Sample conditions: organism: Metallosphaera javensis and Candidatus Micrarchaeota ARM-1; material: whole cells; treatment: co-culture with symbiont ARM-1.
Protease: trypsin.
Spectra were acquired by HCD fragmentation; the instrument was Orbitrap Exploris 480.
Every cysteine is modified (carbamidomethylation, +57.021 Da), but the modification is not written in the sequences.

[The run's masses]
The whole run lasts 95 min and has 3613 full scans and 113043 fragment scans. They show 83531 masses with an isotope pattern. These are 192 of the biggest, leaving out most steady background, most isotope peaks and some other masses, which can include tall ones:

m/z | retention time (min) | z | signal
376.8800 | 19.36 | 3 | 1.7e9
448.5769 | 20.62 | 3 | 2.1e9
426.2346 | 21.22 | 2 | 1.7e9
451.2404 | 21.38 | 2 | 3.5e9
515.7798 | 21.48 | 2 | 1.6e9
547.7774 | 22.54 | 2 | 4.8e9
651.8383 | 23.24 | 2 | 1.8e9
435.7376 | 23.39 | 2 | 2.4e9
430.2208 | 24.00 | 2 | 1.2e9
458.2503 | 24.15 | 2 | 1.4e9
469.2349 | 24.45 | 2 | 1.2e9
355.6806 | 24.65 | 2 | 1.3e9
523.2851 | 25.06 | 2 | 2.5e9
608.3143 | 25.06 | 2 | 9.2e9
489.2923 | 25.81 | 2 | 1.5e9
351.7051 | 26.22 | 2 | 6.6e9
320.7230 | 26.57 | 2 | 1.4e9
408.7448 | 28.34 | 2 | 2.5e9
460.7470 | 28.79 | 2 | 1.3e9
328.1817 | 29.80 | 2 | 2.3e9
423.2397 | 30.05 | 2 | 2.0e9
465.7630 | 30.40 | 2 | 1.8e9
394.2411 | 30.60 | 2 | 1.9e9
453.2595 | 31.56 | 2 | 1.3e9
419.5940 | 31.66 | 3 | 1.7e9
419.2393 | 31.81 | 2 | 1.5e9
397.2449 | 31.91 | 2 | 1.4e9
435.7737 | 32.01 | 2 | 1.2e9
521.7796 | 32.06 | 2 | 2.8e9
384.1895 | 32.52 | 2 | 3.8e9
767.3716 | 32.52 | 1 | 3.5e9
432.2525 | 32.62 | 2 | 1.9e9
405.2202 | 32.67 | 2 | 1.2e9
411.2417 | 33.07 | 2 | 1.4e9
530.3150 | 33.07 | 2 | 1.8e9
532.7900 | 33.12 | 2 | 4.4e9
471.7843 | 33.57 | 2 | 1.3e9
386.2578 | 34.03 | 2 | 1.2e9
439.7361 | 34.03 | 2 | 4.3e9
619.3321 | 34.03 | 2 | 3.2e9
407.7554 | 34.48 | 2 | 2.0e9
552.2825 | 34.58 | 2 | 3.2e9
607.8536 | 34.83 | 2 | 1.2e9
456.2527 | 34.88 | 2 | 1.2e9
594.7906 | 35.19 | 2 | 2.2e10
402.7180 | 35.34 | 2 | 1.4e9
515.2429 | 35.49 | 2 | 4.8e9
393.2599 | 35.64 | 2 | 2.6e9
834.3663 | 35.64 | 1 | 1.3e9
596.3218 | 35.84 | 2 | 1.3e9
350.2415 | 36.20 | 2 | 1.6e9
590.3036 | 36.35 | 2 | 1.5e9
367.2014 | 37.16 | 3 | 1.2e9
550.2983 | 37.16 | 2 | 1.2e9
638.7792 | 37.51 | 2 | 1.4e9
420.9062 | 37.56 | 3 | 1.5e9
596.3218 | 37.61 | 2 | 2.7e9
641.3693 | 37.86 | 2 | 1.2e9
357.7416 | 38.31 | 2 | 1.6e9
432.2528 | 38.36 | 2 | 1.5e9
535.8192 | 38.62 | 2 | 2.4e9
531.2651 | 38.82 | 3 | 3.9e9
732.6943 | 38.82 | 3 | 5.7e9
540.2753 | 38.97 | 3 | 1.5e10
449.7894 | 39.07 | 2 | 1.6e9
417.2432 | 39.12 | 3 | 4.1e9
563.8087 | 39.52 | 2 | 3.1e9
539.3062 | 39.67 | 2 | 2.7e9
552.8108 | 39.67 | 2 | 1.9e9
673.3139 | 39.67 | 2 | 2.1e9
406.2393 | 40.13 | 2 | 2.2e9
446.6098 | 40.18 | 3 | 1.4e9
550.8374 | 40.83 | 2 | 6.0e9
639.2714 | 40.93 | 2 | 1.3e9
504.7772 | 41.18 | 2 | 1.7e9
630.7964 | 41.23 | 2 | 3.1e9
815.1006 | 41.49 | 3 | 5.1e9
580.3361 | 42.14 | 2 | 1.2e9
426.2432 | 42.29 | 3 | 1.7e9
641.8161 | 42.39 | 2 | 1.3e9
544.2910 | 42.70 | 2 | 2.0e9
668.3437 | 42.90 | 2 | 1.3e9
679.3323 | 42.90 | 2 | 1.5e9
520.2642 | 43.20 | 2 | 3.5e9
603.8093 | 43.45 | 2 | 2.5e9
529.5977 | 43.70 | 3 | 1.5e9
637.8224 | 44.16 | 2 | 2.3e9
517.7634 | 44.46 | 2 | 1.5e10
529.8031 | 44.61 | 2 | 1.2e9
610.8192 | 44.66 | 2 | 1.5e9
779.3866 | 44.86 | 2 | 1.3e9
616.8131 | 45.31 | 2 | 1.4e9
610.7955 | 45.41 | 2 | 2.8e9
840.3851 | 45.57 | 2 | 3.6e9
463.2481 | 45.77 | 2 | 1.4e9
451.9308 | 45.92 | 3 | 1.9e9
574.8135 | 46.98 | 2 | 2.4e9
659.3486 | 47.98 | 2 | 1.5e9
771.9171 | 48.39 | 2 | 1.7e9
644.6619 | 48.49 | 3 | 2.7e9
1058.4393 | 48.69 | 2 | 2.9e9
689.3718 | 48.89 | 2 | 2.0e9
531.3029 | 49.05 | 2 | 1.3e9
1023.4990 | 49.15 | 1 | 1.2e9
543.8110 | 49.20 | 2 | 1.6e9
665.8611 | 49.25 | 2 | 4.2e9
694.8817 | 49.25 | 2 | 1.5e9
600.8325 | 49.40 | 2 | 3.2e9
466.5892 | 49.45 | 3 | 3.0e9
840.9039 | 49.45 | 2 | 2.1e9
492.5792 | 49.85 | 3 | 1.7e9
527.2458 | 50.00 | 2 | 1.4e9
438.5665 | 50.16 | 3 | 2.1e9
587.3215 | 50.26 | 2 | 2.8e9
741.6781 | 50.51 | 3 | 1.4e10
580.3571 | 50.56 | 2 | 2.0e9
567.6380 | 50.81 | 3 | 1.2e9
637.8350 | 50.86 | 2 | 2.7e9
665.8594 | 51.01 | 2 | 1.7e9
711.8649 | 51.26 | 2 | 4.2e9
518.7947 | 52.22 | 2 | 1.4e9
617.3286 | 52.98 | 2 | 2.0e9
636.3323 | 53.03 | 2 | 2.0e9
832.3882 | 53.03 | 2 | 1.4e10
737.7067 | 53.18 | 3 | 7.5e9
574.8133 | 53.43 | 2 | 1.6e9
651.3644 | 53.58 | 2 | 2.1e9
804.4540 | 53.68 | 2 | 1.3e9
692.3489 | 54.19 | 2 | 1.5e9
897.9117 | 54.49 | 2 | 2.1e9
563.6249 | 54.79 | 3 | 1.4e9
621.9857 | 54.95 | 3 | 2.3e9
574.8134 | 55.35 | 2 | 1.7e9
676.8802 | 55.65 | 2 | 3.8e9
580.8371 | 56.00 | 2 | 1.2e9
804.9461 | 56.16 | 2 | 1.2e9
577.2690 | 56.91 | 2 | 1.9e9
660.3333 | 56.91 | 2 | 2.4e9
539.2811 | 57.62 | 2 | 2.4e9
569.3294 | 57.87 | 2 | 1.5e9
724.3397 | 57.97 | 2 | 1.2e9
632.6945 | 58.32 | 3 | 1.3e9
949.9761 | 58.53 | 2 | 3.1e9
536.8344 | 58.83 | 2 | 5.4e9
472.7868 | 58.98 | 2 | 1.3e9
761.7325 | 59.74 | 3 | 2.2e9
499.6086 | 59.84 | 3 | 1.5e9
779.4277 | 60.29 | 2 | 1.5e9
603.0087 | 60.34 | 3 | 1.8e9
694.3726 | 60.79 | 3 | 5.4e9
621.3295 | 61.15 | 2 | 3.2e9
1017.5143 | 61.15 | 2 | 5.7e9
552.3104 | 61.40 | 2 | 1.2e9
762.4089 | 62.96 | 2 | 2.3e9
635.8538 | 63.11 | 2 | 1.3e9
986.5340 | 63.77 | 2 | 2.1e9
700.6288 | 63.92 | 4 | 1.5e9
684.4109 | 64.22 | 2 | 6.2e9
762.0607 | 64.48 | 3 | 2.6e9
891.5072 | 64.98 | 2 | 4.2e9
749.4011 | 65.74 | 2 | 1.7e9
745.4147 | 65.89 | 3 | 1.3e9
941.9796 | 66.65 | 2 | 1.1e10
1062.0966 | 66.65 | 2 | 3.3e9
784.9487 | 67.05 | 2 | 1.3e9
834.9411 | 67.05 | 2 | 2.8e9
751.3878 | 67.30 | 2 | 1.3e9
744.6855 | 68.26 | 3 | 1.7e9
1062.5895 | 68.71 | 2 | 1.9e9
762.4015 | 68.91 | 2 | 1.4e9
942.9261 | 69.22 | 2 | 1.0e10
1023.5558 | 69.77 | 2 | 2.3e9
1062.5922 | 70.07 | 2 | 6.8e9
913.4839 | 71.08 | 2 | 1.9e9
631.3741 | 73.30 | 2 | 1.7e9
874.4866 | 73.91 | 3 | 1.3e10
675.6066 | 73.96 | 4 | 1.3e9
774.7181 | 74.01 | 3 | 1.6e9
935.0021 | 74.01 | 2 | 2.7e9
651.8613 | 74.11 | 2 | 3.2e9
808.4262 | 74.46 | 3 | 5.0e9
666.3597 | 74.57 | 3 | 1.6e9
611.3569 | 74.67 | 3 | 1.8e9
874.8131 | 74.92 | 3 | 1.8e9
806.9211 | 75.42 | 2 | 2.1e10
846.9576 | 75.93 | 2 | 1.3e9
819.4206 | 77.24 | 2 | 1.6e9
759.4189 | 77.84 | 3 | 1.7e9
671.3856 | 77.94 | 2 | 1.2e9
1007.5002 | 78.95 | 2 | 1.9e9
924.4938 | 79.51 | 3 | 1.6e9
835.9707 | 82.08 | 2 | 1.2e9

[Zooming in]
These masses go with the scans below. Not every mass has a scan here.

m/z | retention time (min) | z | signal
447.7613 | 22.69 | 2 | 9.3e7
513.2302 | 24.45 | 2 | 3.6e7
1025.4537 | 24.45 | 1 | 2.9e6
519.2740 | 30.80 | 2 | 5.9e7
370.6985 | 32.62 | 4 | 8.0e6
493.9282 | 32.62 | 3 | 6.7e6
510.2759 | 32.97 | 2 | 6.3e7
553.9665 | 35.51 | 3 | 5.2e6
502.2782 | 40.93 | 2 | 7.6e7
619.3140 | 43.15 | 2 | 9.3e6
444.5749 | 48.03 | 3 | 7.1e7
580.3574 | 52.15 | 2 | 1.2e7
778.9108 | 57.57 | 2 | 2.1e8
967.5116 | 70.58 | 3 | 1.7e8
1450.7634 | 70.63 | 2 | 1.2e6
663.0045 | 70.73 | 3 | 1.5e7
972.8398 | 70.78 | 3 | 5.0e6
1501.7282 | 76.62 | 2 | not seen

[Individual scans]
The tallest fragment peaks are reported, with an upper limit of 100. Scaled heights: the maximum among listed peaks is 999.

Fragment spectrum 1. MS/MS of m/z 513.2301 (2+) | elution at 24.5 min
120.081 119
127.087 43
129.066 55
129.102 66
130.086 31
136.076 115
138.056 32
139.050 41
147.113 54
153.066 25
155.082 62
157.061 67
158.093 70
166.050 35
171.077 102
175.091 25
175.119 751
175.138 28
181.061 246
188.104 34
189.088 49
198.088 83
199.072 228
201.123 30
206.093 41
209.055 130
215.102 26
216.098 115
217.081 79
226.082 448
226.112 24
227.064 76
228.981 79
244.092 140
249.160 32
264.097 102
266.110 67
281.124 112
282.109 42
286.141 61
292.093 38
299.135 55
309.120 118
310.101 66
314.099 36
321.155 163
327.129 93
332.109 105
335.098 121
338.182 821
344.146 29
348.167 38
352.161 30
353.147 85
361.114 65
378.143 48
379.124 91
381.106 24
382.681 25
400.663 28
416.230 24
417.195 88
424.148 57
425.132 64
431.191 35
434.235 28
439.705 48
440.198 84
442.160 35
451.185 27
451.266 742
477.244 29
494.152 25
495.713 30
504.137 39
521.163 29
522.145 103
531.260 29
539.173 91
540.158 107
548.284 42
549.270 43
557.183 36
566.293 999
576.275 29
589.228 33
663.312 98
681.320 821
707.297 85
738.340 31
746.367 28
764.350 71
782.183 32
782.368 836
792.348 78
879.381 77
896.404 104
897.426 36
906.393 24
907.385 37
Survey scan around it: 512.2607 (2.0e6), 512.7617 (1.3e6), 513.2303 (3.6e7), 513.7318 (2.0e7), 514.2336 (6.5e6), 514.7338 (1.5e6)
Labelled peaks:
  175.119 y1 +R
  338.182 y2 +Y
  451.266 y3 +L
  566.293 y4 +D
  681.320 y5 +D
  782.368 y6 +T
  896.404 y7 +N
  244.092 b2 +EN
  158.093 y1-NH3
  321.155 y2-NH3
  434.235 y3-NH3
  548.284 y4-H2O
  549.270 y4-NH3
  663.312 y5-H2O
  764.350 y6-H2O
  382.681 y6-H2O 2+
  879.381 y7-NH3
  439.705 y7-H2O 2+
  440.198 y7-NH3 2+
  226.082 b2-H2O
  227.064 b2-NH3
  327.129 b3-H2O
  442.160 b4-H2O
  557.183 b5-H2O
  216.098 a2
  189.088 TD-CO internal
  199.072 TD-H2O internal
  217.081 TD internal
  314.099 TDD-H2O internal
  332.109 TDD internal
  344.146 DDL internal
  136.076 immonium Y
Hits:
- ENTDDLYR (almost certain)

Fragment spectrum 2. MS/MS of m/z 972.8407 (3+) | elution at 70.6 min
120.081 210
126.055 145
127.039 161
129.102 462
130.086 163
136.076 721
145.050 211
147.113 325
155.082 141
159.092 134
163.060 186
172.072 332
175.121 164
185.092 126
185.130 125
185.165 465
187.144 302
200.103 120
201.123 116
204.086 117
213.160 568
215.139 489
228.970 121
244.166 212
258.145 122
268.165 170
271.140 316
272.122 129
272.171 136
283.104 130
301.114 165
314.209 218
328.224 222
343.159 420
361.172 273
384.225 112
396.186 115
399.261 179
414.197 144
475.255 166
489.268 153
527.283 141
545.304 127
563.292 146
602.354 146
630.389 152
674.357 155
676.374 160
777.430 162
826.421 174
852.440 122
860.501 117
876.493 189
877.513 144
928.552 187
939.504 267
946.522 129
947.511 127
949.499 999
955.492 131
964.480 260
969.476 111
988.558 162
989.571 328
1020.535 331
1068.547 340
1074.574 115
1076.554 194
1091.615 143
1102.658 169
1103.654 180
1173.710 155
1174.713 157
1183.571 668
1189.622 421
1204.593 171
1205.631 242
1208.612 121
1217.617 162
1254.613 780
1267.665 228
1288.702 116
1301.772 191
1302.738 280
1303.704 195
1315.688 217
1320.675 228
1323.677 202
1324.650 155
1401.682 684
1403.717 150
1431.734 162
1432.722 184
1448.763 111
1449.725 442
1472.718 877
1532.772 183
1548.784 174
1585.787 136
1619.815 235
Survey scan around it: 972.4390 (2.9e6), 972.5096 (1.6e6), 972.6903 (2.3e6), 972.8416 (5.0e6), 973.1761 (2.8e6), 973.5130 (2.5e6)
Labelled peaks:
  147.113 y1 +K
  489.268 y4 +NVE
  602.354 y5 +L
  852.440 y7 +SY
  949.499 y8 +P
  475.255 y8 2+
  1020.535 y9 +A
  1323.677 y11 +TW(ox)
  964.480 y16 2+
  213.160 b2 +VL
  314.209 b3 +T
  777.430 b8
  876.493 b9 +V
  989.571 b10 +I
  1102.658 b11 +L
  1173.710 b12 +A
  1301.772 b13 +Q
  1076.554 b20 2+
  129.102 y1-H2O
  130.086 y1-NH3
  258.145 y2-H2O
  1204.593 y10-H2O
  1205.631 b22-H2O 2+
  185.165 a2
  563.292 PAASHV internal
  674.357 PSYLNV internal
  136.076 immonium Y
  159.092 immonium W
  1103.654 b11 iso1
  1174.713 b12 iso1
Hits:
- VLTPAASHVILAQYETW(ox)APSYLNVEK (more likely than not)

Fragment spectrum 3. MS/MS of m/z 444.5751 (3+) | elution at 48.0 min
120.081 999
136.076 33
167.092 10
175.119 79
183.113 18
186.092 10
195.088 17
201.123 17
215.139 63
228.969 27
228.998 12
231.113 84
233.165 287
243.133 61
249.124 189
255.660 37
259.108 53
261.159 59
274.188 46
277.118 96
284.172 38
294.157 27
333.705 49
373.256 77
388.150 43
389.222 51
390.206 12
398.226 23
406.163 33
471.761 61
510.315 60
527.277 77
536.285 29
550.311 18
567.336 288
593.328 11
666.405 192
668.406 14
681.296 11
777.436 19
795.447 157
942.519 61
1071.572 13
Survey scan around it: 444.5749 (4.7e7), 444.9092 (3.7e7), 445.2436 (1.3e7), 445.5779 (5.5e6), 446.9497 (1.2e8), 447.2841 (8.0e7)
Labelled peaks:
  175.119 y1 +R
  274.188 y2 +V
  795.447 y7
  398.226 y7 2+
  942.519 y8 +F
  471.761 y8 2+
  1071.572 y9 +E
  536.285 y9 2+
  261.159 b2 +FL
  390.206 b3 +E
  777.436 y7-H2O
  389.222 y7-H2O 2+
  527.277 y9-H2O 2+
  233.165 a2
  167.092 GH-CO internal
  195.088 GH internal
  215.139 LE-CO internal
  243.133 LE internal
  249.124 EF-CO internal
  259.108 EF-H2O internal
  277.118 EF internal
  294.157 VGH internal
  120.081 immonium F
Hits:
- FLEFDVGHIVR (almost certain)

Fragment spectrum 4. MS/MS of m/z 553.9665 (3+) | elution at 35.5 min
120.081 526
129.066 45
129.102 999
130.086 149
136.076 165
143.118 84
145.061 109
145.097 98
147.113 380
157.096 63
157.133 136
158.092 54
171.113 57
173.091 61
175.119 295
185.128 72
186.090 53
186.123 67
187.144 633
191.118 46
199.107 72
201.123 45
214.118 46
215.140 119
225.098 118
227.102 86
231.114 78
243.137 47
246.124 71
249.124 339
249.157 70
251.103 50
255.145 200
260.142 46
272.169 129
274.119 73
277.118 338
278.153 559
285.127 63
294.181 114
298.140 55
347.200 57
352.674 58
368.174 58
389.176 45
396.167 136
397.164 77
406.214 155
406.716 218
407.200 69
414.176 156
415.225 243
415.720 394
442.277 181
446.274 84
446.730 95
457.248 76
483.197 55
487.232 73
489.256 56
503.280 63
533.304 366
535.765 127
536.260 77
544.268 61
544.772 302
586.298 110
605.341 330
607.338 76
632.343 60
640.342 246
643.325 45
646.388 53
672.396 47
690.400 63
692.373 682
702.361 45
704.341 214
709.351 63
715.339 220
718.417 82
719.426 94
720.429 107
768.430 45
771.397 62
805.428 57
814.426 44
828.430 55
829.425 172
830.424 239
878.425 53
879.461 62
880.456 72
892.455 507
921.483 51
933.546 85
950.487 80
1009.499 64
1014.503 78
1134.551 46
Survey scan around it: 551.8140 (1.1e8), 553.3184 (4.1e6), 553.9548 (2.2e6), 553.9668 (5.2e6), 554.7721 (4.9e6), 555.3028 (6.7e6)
Labelled peaks:
  175.119 y1 +R
  347.200 y3 +TA
  446.274 y4 +V
  533.304 y5 +S
  646.388 y6 +I
  1134.551 y11
  171.113 b2 +IG
  1014.503 b10
  158.092 y1-NH3
  143.118 a2
Hits:
- IGNLKGGMENISVTAR (highly likely)

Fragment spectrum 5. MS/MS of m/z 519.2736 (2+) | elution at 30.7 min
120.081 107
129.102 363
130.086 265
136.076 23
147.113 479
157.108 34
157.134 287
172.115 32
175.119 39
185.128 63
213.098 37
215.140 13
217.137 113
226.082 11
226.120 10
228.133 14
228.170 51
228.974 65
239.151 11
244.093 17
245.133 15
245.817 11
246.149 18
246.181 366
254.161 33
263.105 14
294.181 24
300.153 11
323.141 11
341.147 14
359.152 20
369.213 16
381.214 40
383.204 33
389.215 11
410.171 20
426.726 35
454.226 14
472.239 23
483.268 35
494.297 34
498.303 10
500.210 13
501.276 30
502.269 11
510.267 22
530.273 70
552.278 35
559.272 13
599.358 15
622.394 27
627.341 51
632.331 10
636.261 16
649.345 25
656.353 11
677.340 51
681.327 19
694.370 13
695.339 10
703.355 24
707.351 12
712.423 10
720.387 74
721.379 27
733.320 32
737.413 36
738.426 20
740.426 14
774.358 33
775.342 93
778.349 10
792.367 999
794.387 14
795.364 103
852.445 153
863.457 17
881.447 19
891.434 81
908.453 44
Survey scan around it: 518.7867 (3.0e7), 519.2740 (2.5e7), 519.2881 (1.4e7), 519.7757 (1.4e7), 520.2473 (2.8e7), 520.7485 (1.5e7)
Labelled peaks:
  147.113 y1 +K
  246.181 y2 +V
  881.447 y7
  254.161 b2 +RP
  383.204 b3 +E
  530.273 b4 +F
  677.340 b5 +F
  792.367 b6 +D
  891.434 b7 +V
  129.102 y1-H2O
  130.086 y1-NH3
  228.170 y2-H2O
  774.358 b6-H2O
  775.342 b6-NH3
  649.345 a5
  510.267 p-H2O 2+
  263.105 FD internal
  410.171 FFD internal
  636.261 PEFFD internal
  120.081 immonium F
Hits:
- RPEFFDVK (almost certain)

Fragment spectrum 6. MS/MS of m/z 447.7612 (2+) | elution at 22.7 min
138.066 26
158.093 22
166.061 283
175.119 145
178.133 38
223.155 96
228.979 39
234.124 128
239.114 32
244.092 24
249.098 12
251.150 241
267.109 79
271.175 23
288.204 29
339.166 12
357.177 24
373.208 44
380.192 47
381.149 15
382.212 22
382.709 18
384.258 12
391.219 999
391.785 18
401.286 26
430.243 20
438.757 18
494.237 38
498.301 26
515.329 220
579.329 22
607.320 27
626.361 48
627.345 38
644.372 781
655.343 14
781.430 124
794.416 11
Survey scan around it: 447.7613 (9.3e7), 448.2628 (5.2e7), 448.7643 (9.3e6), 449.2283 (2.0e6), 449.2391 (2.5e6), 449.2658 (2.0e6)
Labelled peaks:
  175.119 y1 +R
  288.204 y2 +L
  515.329 y4 +IN
  644.372 y5 +E
  781.430 y6 +H
  391.219 y6 2+
  251.150 b2 +IH
  380.192 b3 +E
  607.320 b5 +IN
  158.093 y1-NH3
  271.175 y2-NH3
  498.301 y4-NH3
  626.361 y5-H2O
  627.345 y5-NH3
  382.212 y6-H2O 2+
  382.709 y6-NH3 2+
  223.155 a2
  579.329 a5
  438.757 p-H2O 2+
  239.114 HE-CO internal
  249.098 HE-H2O internal
  267.109 HE internal
  339.166 EIN-H2O internal
  357.177 EIN internal
  494.237 HEIN internal
Hits:
- IHEINLR (more likely than not)
- IHENILR (less likely)

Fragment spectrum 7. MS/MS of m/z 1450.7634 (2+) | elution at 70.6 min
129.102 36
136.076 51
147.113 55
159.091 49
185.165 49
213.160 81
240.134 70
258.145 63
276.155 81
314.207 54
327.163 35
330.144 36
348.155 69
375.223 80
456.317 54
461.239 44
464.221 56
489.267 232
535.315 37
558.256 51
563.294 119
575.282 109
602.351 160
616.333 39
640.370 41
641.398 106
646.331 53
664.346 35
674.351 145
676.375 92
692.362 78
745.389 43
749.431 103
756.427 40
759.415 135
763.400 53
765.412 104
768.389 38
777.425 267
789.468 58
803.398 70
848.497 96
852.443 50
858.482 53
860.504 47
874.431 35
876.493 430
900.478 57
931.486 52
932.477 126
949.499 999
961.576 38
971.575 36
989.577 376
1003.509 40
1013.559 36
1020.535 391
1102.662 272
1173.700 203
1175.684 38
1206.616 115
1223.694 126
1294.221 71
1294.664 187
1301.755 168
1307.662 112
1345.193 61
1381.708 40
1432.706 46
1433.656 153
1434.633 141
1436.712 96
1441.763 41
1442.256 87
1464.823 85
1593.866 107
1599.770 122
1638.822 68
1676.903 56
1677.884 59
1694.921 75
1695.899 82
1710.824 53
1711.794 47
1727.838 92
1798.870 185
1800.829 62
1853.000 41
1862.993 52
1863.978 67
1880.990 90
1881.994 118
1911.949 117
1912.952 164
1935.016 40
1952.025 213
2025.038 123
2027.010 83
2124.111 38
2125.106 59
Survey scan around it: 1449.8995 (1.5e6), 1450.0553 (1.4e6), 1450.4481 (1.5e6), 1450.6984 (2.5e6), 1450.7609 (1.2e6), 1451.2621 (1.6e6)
Labelled peaks:
  147.113 y1 +K
  276.155 y2 +E
  375.223 y3 +V
  489.267 y4 +N
  602.351 y5 +L
  765.412 y6 +Y
  852.443 y7 +S
  949.499 y8 +P
  1020.535 y9 +A
  1206.616 y10 +W
  1307.662 y11 +T
  1436.712 y12 +E
  1599.770 y13 +Y
  1727.838 y14 +Q
  1798.870 y15 +A
  1911.949 y16 +L
  2025.038 y17 +I
  2124.111 y18 +V
  213.160 b2 +VL
  314.207 b3 +T
  640.370 b7
  777.425 b8 +H
  876.493 b9 +V
  989.577 b10 +I
  1102.662 b11 +L
  1173.700 b12 +A
  1301.755 b13 +Q
  1464.823 b14 +Y
  1593.866 b15 +E
  1694.921 b16 +T
  1880.990 b17 +W
  1952.025 b18 +A
  129.102 y1-H2O
  258.145 y2-H2O
  931.486 y8-H2O
  932.477 y8-NH3
  1003.509 y9-NH3
  759.415 b8-H2O
  858.482 b9-H2O
  971.575 b10-H2O
  1676.903 b16-H2O
  1677.884 b16-NH3
  1862.993 b17-H2O
  1863.978 b17-NH3
  1935.016 b18-NH3
  185.165 a2
  749.431 a8
  848.497 a9
  1853.000 a17
  1441.763 p-H2O 2+
  1442.256 p-NH3 2+
  240.134 PAA internal
  330.144 PSY-H2O internal
  348.155 PSY internal
  461.239 PSYL internal
  563.294 PAASHV internal
  575.282 PSYLN internal
  674.351 PSYLNV internal
  136.076 immonium Y
  159.091 immonium W
  1881.994 b17 iso1
  1912.952 y16 iso1
  2125.106 y18 iso1
Hits:
- VLTPAASHVILAQYETWAPSYLNVEK (almost certain)

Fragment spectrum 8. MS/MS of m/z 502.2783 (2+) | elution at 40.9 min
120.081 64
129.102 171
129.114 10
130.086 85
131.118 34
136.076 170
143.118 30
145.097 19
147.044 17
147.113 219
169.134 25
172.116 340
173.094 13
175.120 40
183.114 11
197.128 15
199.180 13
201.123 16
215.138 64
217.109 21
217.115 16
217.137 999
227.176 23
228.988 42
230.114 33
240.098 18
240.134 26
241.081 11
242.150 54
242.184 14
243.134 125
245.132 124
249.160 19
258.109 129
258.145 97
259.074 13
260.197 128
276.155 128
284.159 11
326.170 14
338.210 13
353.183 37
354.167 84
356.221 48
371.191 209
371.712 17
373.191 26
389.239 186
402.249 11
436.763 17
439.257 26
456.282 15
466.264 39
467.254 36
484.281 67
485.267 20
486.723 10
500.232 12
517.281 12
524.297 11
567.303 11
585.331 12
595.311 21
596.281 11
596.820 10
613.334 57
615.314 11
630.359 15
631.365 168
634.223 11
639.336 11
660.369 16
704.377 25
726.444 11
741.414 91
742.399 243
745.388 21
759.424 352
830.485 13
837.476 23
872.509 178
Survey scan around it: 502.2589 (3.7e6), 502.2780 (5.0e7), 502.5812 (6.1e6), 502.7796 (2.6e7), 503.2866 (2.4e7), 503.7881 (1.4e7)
Labelled peaks:
  147.113 y1 +K
  276.155 y2 +E
  389.239 y3 +L
  631.365 y5 +EI
  759.424 y6 +Q
  872.509 y7 +L
  245.132 b2 +ML
  373.191 b3 +Q
  615.314 b5 +EI
  129.102 y1-H2O
  130.086 y1-NH3
  258.145 y2-H2O
  741.414 y6-H2O
  742.399 y6-NH3
  217.137 a2
  199.180 IL-CO internal
  215.138 EI-CO internal
  227.176 IL internal
  230.114 QE-CO internal
  240.098 QE-H2O internal
  242.150 LQ internal
  243.134 EI internal
  258.109 QE internal
  338.210 EIL-H2O internal
  353.183 LQE-H2O internal
  356.221 EIL internal
  371.191 LQE internal
Hits:
- MLQEILEK (almost certain)

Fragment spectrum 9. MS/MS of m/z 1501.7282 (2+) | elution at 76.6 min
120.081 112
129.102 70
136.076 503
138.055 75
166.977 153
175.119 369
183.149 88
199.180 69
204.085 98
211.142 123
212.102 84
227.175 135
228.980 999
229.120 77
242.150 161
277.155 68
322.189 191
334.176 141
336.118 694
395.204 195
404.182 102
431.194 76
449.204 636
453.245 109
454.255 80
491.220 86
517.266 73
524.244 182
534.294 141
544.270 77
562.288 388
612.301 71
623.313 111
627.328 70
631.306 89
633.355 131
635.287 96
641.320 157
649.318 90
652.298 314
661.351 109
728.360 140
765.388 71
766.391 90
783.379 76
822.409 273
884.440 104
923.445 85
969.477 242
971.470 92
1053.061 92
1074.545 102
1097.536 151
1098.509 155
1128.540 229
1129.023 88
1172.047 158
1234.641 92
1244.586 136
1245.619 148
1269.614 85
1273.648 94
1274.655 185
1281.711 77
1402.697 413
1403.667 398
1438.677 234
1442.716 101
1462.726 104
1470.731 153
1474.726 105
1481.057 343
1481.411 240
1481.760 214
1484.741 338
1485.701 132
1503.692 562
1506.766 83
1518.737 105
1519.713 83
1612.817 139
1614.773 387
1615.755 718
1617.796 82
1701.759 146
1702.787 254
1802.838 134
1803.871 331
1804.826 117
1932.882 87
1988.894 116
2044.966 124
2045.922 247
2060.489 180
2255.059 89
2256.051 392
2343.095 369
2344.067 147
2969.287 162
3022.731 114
Labelled peaks:
  175.119 y1 +R
  395.204 y3 +GY
  524.244 y4 +E
  652.298 y5 +Q
  765.388 y6 +I
  822.409 y7 +G
  969.477 y8 +F
  1097.536 y9 +Q
  1244.586 y10 +F
  1402.697 y12 +GT
  1614.773 y14 +PD
  1701.759 y15 +S
  1802.838 y16 +T
  2044.966 y19 +GGQ
  2255.059 y21 +PL
  336.118 b3 +DGY
  449.204 b4 +L
  562.288 b5 +L
  661.351 b6 +V
  635.287 y5-NH3
  431.194 b4-H2O
  544.270 b5-H2O
  534.294 a5
  334.176 GYL internal
  453.245 PLGGQ internal
  120.081 immonium F
  136.076 immonium Y
Hits:
- DGYLLVSPLGGQTSPDGTFQFGIQEGYR (almost certain)

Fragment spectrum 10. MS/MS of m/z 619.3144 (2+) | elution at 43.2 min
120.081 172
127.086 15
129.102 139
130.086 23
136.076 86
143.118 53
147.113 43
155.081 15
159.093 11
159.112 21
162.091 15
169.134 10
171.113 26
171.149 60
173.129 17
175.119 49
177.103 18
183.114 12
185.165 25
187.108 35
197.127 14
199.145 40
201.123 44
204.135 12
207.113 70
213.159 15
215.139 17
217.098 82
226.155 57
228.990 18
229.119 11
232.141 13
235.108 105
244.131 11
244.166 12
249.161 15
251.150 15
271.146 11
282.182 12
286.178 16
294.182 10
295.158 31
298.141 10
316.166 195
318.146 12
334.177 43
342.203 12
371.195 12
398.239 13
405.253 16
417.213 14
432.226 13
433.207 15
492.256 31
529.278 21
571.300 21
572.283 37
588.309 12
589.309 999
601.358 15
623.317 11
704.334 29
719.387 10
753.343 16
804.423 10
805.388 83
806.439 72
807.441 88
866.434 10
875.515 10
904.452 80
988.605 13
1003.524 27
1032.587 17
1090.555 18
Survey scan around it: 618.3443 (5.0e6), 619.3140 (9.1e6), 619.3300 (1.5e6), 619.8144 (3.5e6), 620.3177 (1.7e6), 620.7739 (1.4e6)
Labelled peaks:
  175.119 y1 +R
  232.141 y2 +G
  492.256 y4 +PY
  589.309 y5 +P
  295.158 y5 2+
  704.334 y6 +D
  805.388 y7 +T
  904.452 y8 +V
  1003.524 y9 +V
  1090.555 y10 +S
  235.108 b2 +FS
  334.177 b3 +V
  572.283 y5-NH3
  217.098 b2-H2O
  316.166 b3-H2O
  207.113 a2
  159.112 SV-CO internal
  171.149 VV-CO internal
  173.129 VT-CO internal
  183.114 VT-H2O internal
  187.108 SV internal
  199.145 VV internal
  201.123 VT internal
  286.178 SVV internal
  318.146 PYG internal
  120.081 immonium F
  136.076 immonium Y
Hits:
- FSVVTDPPYGR (almost certain)

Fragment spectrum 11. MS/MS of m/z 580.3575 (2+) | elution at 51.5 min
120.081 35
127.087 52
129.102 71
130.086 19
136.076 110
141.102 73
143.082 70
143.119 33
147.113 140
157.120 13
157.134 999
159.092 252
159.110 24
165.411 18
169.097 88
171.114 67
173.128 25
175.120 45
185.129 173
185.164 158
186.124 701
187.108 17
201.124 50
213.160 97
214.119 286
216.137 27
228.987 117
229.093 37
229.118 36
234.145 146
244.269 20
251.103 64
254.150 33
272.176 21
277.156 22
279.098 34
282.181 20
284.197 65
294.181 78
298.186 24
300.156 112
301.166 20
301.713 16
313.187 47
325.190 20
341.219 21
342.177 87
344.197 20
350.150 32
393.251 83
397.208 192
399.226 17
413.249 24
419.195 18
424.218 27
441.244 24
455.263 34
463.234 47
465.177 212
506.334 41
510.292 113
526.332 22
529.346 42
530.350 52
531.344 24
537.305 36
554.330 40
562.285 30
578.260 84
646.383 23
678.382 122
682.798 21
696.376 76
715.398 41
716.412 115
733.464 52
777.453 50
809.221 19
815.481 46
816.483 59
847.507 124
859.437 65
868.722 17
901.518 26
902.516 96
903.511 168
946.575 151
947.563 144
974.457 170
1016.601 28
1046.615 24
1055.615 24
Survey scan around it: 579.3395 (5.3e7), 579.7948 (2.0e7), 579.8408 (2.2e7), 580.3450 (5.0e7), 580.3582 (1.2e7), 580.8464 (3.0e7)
Labelled peaks: none made
Hits: no peptide assigned

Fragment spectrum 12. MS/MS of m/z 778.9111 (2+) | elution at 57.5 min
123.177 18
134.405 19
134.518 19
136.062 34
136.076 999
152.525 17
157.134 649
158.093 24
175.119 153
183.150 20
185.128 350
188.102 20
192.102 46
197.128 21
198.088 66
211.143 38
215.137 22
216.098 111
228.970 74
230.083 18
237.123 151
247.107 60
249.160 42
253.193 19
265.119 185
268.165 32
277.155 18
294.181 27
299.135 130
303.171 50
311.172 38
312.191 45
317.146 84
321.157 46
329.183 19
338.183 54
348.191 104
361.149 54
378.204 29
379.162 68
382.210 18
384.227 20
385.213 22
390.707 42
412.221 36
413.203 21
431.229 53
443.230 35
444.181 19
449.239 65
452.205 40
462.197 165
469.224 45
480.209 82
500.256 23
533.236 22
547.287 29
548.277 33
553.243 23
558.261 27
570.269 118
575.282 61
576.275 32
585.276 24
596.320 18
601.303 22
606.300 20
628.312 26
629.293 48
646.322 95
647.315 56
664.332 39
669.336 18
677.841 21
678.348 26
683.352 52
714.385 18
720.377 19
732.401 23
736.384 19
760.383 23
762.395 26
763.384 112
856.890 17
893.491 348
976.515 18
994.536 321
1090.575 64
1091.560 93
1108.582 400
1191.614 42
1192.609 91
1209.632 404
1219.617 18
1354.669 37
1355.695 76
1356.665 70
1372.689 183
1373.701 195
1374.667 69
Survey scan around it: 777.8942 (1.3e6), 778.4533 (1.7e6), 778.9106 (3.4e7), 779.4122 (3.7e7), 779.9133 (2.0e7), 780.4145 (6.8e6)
Labelled peaks:
  175.119 y1 +R
  338.183 y2 +Y
  469.224 y3 +M
  570.269 y4 +T
  683.352 y5 +I
  390.707 y6 2+ +P
  893.491 y7 +I
  994.536 y8 +T
  1108.582 y9 +N
  1209.632 y10 +T
  1372.689 y11 +Y
  185.128 b2 +AI
  348.191 b3 +Y
  449.239 b4 +T
  664.332 b6 +NT
  158.093 y1-NH3
  321.157 y2-NH3
  553.243 y4-NH3
  762.395 y6-H2O
  763.384 y6-NH3
  976.515 y8-H2O
  1090.575 y9-H2O
  1091.560 y9-NH3
  1191.614 y10-H2O
  1192.609 y10-NH3
  596.320 y10-H2O 2+
  1354.669 y11-H2O
  677.841 y11-H2O 2+
  431.229 b4-H2O
  646.322 b6-H2O
  760.383 b7-NH3
  157.134 a2
  183.150 IP-CO internal
  188.102 TN-CO internal
  197.128 TI-H2O internal
  198.088 TN-H2O internal
  211.143 IP internal
  215.137 TI internal
  216.098 TN internal
  237.123 YT-CO internal
  247.107 YT-H2O internal
  249.160 IY-CO internal
  265.119 YT internal
  277.155 IY internal
  294.181 TIP-H2O internal
  299.135 TNT-H2O internal
  311.172 NTI-H2O internal
  312.191 TIP internal
  317.146 TNT internal
  329.183 NTI internal
  361.149 YTN-H2O internal
  378.204 IYT internal
  379.162 YTN internal
  443.230 PITM internal
  480.209 YTNT internal
  136.076 immonium Y
  678.348 y11-H2O 2+ iso1
  1373.701 y11 iso1
Hits:
- AIYTNTIPITMYR (almost certain)

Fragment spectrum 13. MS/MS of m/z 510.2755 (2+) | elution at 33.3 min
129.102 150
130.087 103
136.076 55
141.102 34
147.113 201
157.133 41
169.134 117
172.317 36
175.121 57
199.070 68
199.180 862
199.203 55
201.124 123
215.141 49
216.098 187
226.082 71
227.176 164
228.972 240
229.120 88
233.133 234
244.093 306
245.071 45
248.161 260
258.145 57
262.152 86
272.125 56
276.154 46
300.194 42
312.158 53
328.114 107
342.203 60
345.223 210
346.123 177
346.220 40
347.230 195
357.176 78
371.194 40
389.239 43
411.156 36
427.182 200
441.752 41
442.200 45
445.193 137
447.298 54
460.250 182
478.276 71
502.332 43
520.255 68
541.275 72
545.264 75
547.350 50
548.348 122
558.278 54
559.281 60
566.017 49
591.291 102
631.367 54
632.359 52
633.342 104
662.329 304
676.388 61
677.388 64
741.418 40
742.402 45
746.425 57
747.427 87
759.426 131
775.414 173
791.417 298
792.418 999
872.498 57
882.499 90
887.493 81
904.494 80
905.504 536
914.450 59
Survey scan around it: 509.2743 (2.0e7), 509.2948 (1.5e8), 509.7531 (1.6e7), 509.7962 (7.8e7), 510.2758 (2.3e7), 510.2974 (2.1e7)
Compared with scan 8, this peptide measures about 15.99 Da heavier. Recurring here: scan 8's y1, y2, y3, y5, y6 and y7.
Labelled peaks:
  147.113 y1 +K
  276.154 y2 +E
  389.239 y3 +L
  631.367 y5 +EI
  759.426 y6 +Q
  872.498 y7 +L
  129.102 y1-H2O
  130.087 y1-NH3
  258.145 y2-H2O
  741.418 y6-H2O
  742.402 y6-NH3
  233.133 a2
  478.276 p-CH4SO 2+
Hits:
- M(ox)LQEILEK (highly likely)

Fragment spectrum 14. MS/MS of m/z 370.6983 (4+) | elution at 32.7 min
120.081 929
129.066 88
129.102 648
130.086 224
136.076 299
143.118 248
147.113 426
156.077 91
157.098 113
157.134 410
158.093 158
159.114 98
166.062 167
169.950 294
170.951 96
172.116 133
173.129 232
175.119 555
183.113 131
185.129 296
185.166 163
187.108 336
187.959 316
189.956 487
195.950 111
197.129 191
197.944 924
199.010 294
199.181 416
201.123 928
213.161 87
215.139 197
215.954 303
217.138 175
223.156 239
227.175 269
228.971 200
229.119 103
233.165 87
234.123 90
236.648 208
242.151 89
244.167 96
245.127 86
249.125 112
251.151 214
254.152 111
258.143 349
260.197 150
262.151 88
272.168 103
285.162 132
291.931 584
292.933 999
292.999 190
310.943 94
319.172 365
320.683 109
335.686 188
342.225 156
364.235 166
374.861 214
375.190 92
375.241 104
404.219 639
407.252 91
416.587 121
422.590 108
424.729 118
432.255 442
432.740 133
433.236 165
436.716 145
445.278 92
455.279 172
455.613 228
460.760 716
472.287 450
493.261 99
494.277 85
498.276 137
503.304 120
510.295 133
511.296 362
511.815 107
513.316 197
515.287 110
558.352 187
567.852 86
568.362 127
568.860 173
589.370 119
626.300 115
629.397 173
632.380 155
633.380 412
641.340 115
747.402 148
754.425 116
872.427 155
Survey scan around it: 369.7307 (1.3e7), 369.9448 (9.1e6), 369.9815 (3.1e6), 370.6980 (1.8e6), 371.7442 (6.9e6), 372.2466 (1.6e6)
Labelled peaks:
  175.119 y1 +R
  262.151 y2 +S
  319.172 y3 +G
  432.255 y4 +L
  285.162 y5 2+ +H
  335.686 y6 2+ +T
  872.427 y8 +SD
  436.716 y8 2+
  493.261 y9 2+ +I
  374.861 y10 3+ +H
  158.093 y1-NH3
  217.138 a2
Hits:
- MILHISDTHLGSR (highly likely)

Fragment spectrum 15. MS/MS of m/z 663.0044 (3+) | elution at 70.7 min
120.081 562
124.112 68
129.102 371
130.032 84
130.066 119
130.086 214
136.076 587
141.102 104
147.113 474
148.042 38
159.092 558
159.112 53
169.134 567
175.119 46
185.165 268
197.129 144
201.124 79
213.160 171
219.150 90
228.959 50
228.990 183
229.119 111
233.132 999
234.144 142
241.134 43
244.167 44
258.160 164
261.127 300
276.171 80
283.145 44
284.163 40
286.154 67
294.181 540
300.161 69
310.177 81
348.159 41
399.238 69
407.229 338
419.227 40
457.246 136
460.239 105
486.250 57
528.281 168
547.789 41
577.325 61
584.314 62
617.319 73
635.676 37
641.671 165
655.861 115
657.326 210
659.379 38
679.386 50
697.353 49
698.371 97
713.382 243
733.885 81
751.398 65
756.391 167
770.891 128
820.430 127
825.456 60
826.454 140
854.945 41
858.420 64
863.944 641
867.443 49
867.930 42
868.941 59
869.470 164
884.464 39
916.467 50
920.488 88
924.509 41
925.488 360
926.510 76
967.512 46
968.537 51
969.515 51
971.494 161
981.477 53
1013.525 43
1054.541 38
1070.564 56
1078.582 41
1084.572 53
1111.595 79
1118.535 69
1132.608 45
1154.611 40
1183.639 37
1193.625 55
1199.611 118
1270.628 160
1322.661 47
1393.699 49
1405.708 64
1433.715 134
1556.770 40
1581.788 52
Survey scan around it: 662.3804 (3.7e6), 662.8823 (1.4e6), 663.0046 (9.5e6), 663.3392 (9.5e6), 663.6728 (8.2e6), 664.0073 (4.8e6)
Labelled peaks:
  147.113 y1 +K
  294.181 y2 +F
  457.246 y3 +Y
  528.281 y4 +A
  657.326 y5 +E
  756.391 y6 +V
  869.470 y7 +I
  968.537 y8 +V
  1154.611 y9 +W
  655.861 y10 2+ +R
  713.382 y11 2+ +D
  770.891 y12 2+ +D
  820.430 y13 2+ +V
  863.944 y14 2+ +S
  920.488 y15 2+ +L
  261.127 b2 +M(ox)L
  348.159 b3 +S
  1118.535 b9
  129.102 y1-H2O
  130.086 y1-NH3
  276.171 y2-H2O
  854.945 y14-H2O 2+
  197.129 b2-CH4SO
  284.163 b3-CH4SO
  233.132 a2
  641.671 p-CH4SO 3+
  185.165 VI-CO internal
  201.124 LS internal
  213.160 VI internal
  229.119 VE internal
  258.160 WV-CO internal
  286.154 WV internal
  399.238 WVI internal
  120.081 immonium F
  136.076 immonium Y
  159.092 immonium W
Hits:
- M(ox)LSVDDRWVIVEAYFK (almost certain)

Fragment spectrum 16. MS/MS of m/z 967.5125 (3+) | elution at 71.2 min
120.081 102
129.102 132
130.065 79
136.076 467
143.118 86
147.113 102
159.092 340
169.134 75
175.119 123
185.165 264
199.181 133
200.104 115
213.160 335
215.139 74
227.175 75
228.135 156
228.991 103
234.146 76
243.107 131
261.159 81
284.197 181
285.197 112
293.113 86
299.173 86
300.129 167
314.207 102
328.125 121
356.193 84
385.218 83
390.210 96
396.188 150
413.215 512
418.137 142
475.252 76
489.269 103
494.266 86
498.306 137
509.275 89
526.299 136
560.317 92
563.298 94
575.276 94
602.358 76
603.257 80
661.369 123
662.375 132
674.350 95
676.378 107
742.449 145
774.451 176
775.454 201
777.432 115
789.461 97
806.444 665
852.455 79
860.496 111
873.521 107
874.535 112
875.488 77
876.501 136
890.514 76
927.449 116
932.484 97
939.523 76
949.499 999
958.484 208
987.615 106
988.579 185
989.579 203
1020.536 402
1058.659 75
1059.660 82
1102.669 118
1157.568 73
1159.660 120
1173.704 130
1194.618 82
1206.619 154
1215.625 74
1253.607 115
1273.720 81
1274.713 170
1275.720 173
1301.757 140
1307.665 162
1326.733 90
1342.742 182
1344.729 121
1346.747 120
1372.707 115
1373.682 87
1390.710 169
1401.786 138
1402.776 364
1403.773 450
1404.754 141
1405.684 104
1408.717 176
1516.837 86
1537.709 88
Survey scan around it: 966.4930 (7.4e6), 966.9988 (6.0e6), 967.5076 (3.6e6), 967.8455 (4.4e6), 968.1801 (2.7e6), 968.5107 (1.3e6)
The same neutral mass as scan 7, in a different charge state. The peaks in common include that scan's y1, y4, y5, y7, y8, y9, y10 and y11.
Labelled peaks:
  147.113 y1 +K
  489.269 y4 +NVE
  602.358 y5 +L
  852.455 y7 +SY
  949.499 y8 +P
  475.252 y8 2+
  1020.536 y9 +A
  1206.619 y10 +W
  1307.665 y11 +T
  213.160 b2 +VL
  314.207 b3 +T
  777.432 b8
  876.501 b9 +V
  989.579 b10 +I
  1102.669 b11 +L
  1173.704 b12 +A
  1301.757 b13 +Q
  129.102 y1-H2O
  932.484 y8-NH3
  185.165 a2
  563.298 PAASHV internal
  674.350 PSYLNV internal
  136.076 immonium Y
  159.092 immonium W
Hits:
- VLTPAASHVILAQYETWAPSYLNVEK (almost certain)

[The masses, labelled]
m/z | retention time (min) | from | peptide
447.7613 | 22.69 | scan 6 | IHEINLR (uncertain)
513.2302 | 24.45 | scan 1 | ENTDDLYR
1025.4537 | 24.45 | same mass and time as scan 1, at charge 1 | ENTDDLYR
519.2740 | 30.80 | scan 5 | RPEFFDVK
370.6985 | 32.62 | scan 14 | MILHISDTHLGSR
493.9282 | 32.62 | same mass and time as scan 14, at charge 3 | MILHISDTHLGSR
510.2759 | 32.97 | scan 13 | M(ox)LQEILEK
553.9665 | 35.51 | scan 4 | IGNLKGGMENISVTAR
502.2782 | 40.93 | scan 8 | MLQEILEK
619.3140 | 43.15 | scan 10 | FSVVTDPPYGR
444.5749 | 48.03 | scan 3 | FLEFDVGHIVR
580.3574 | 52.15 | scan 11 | unknown
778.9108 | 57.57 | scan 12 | AIYTNTIPITMYR
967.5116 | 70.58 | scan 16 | VLTPAASHVILAQYETWAPSYLNVEK
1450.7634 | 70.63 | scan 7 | VLTPAASHVILAQYETWAPSYLNVEK
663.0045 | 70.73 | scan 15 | M(ox)LSVDDRWVIVEAYFK
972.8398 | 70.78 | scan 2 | VLTPAASHVILAQYETW(ox)APSYLNVEK (uncertain)
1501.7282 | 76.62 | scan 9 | DGYLLVSPLGGQTSPDGTFQFGIQEGYR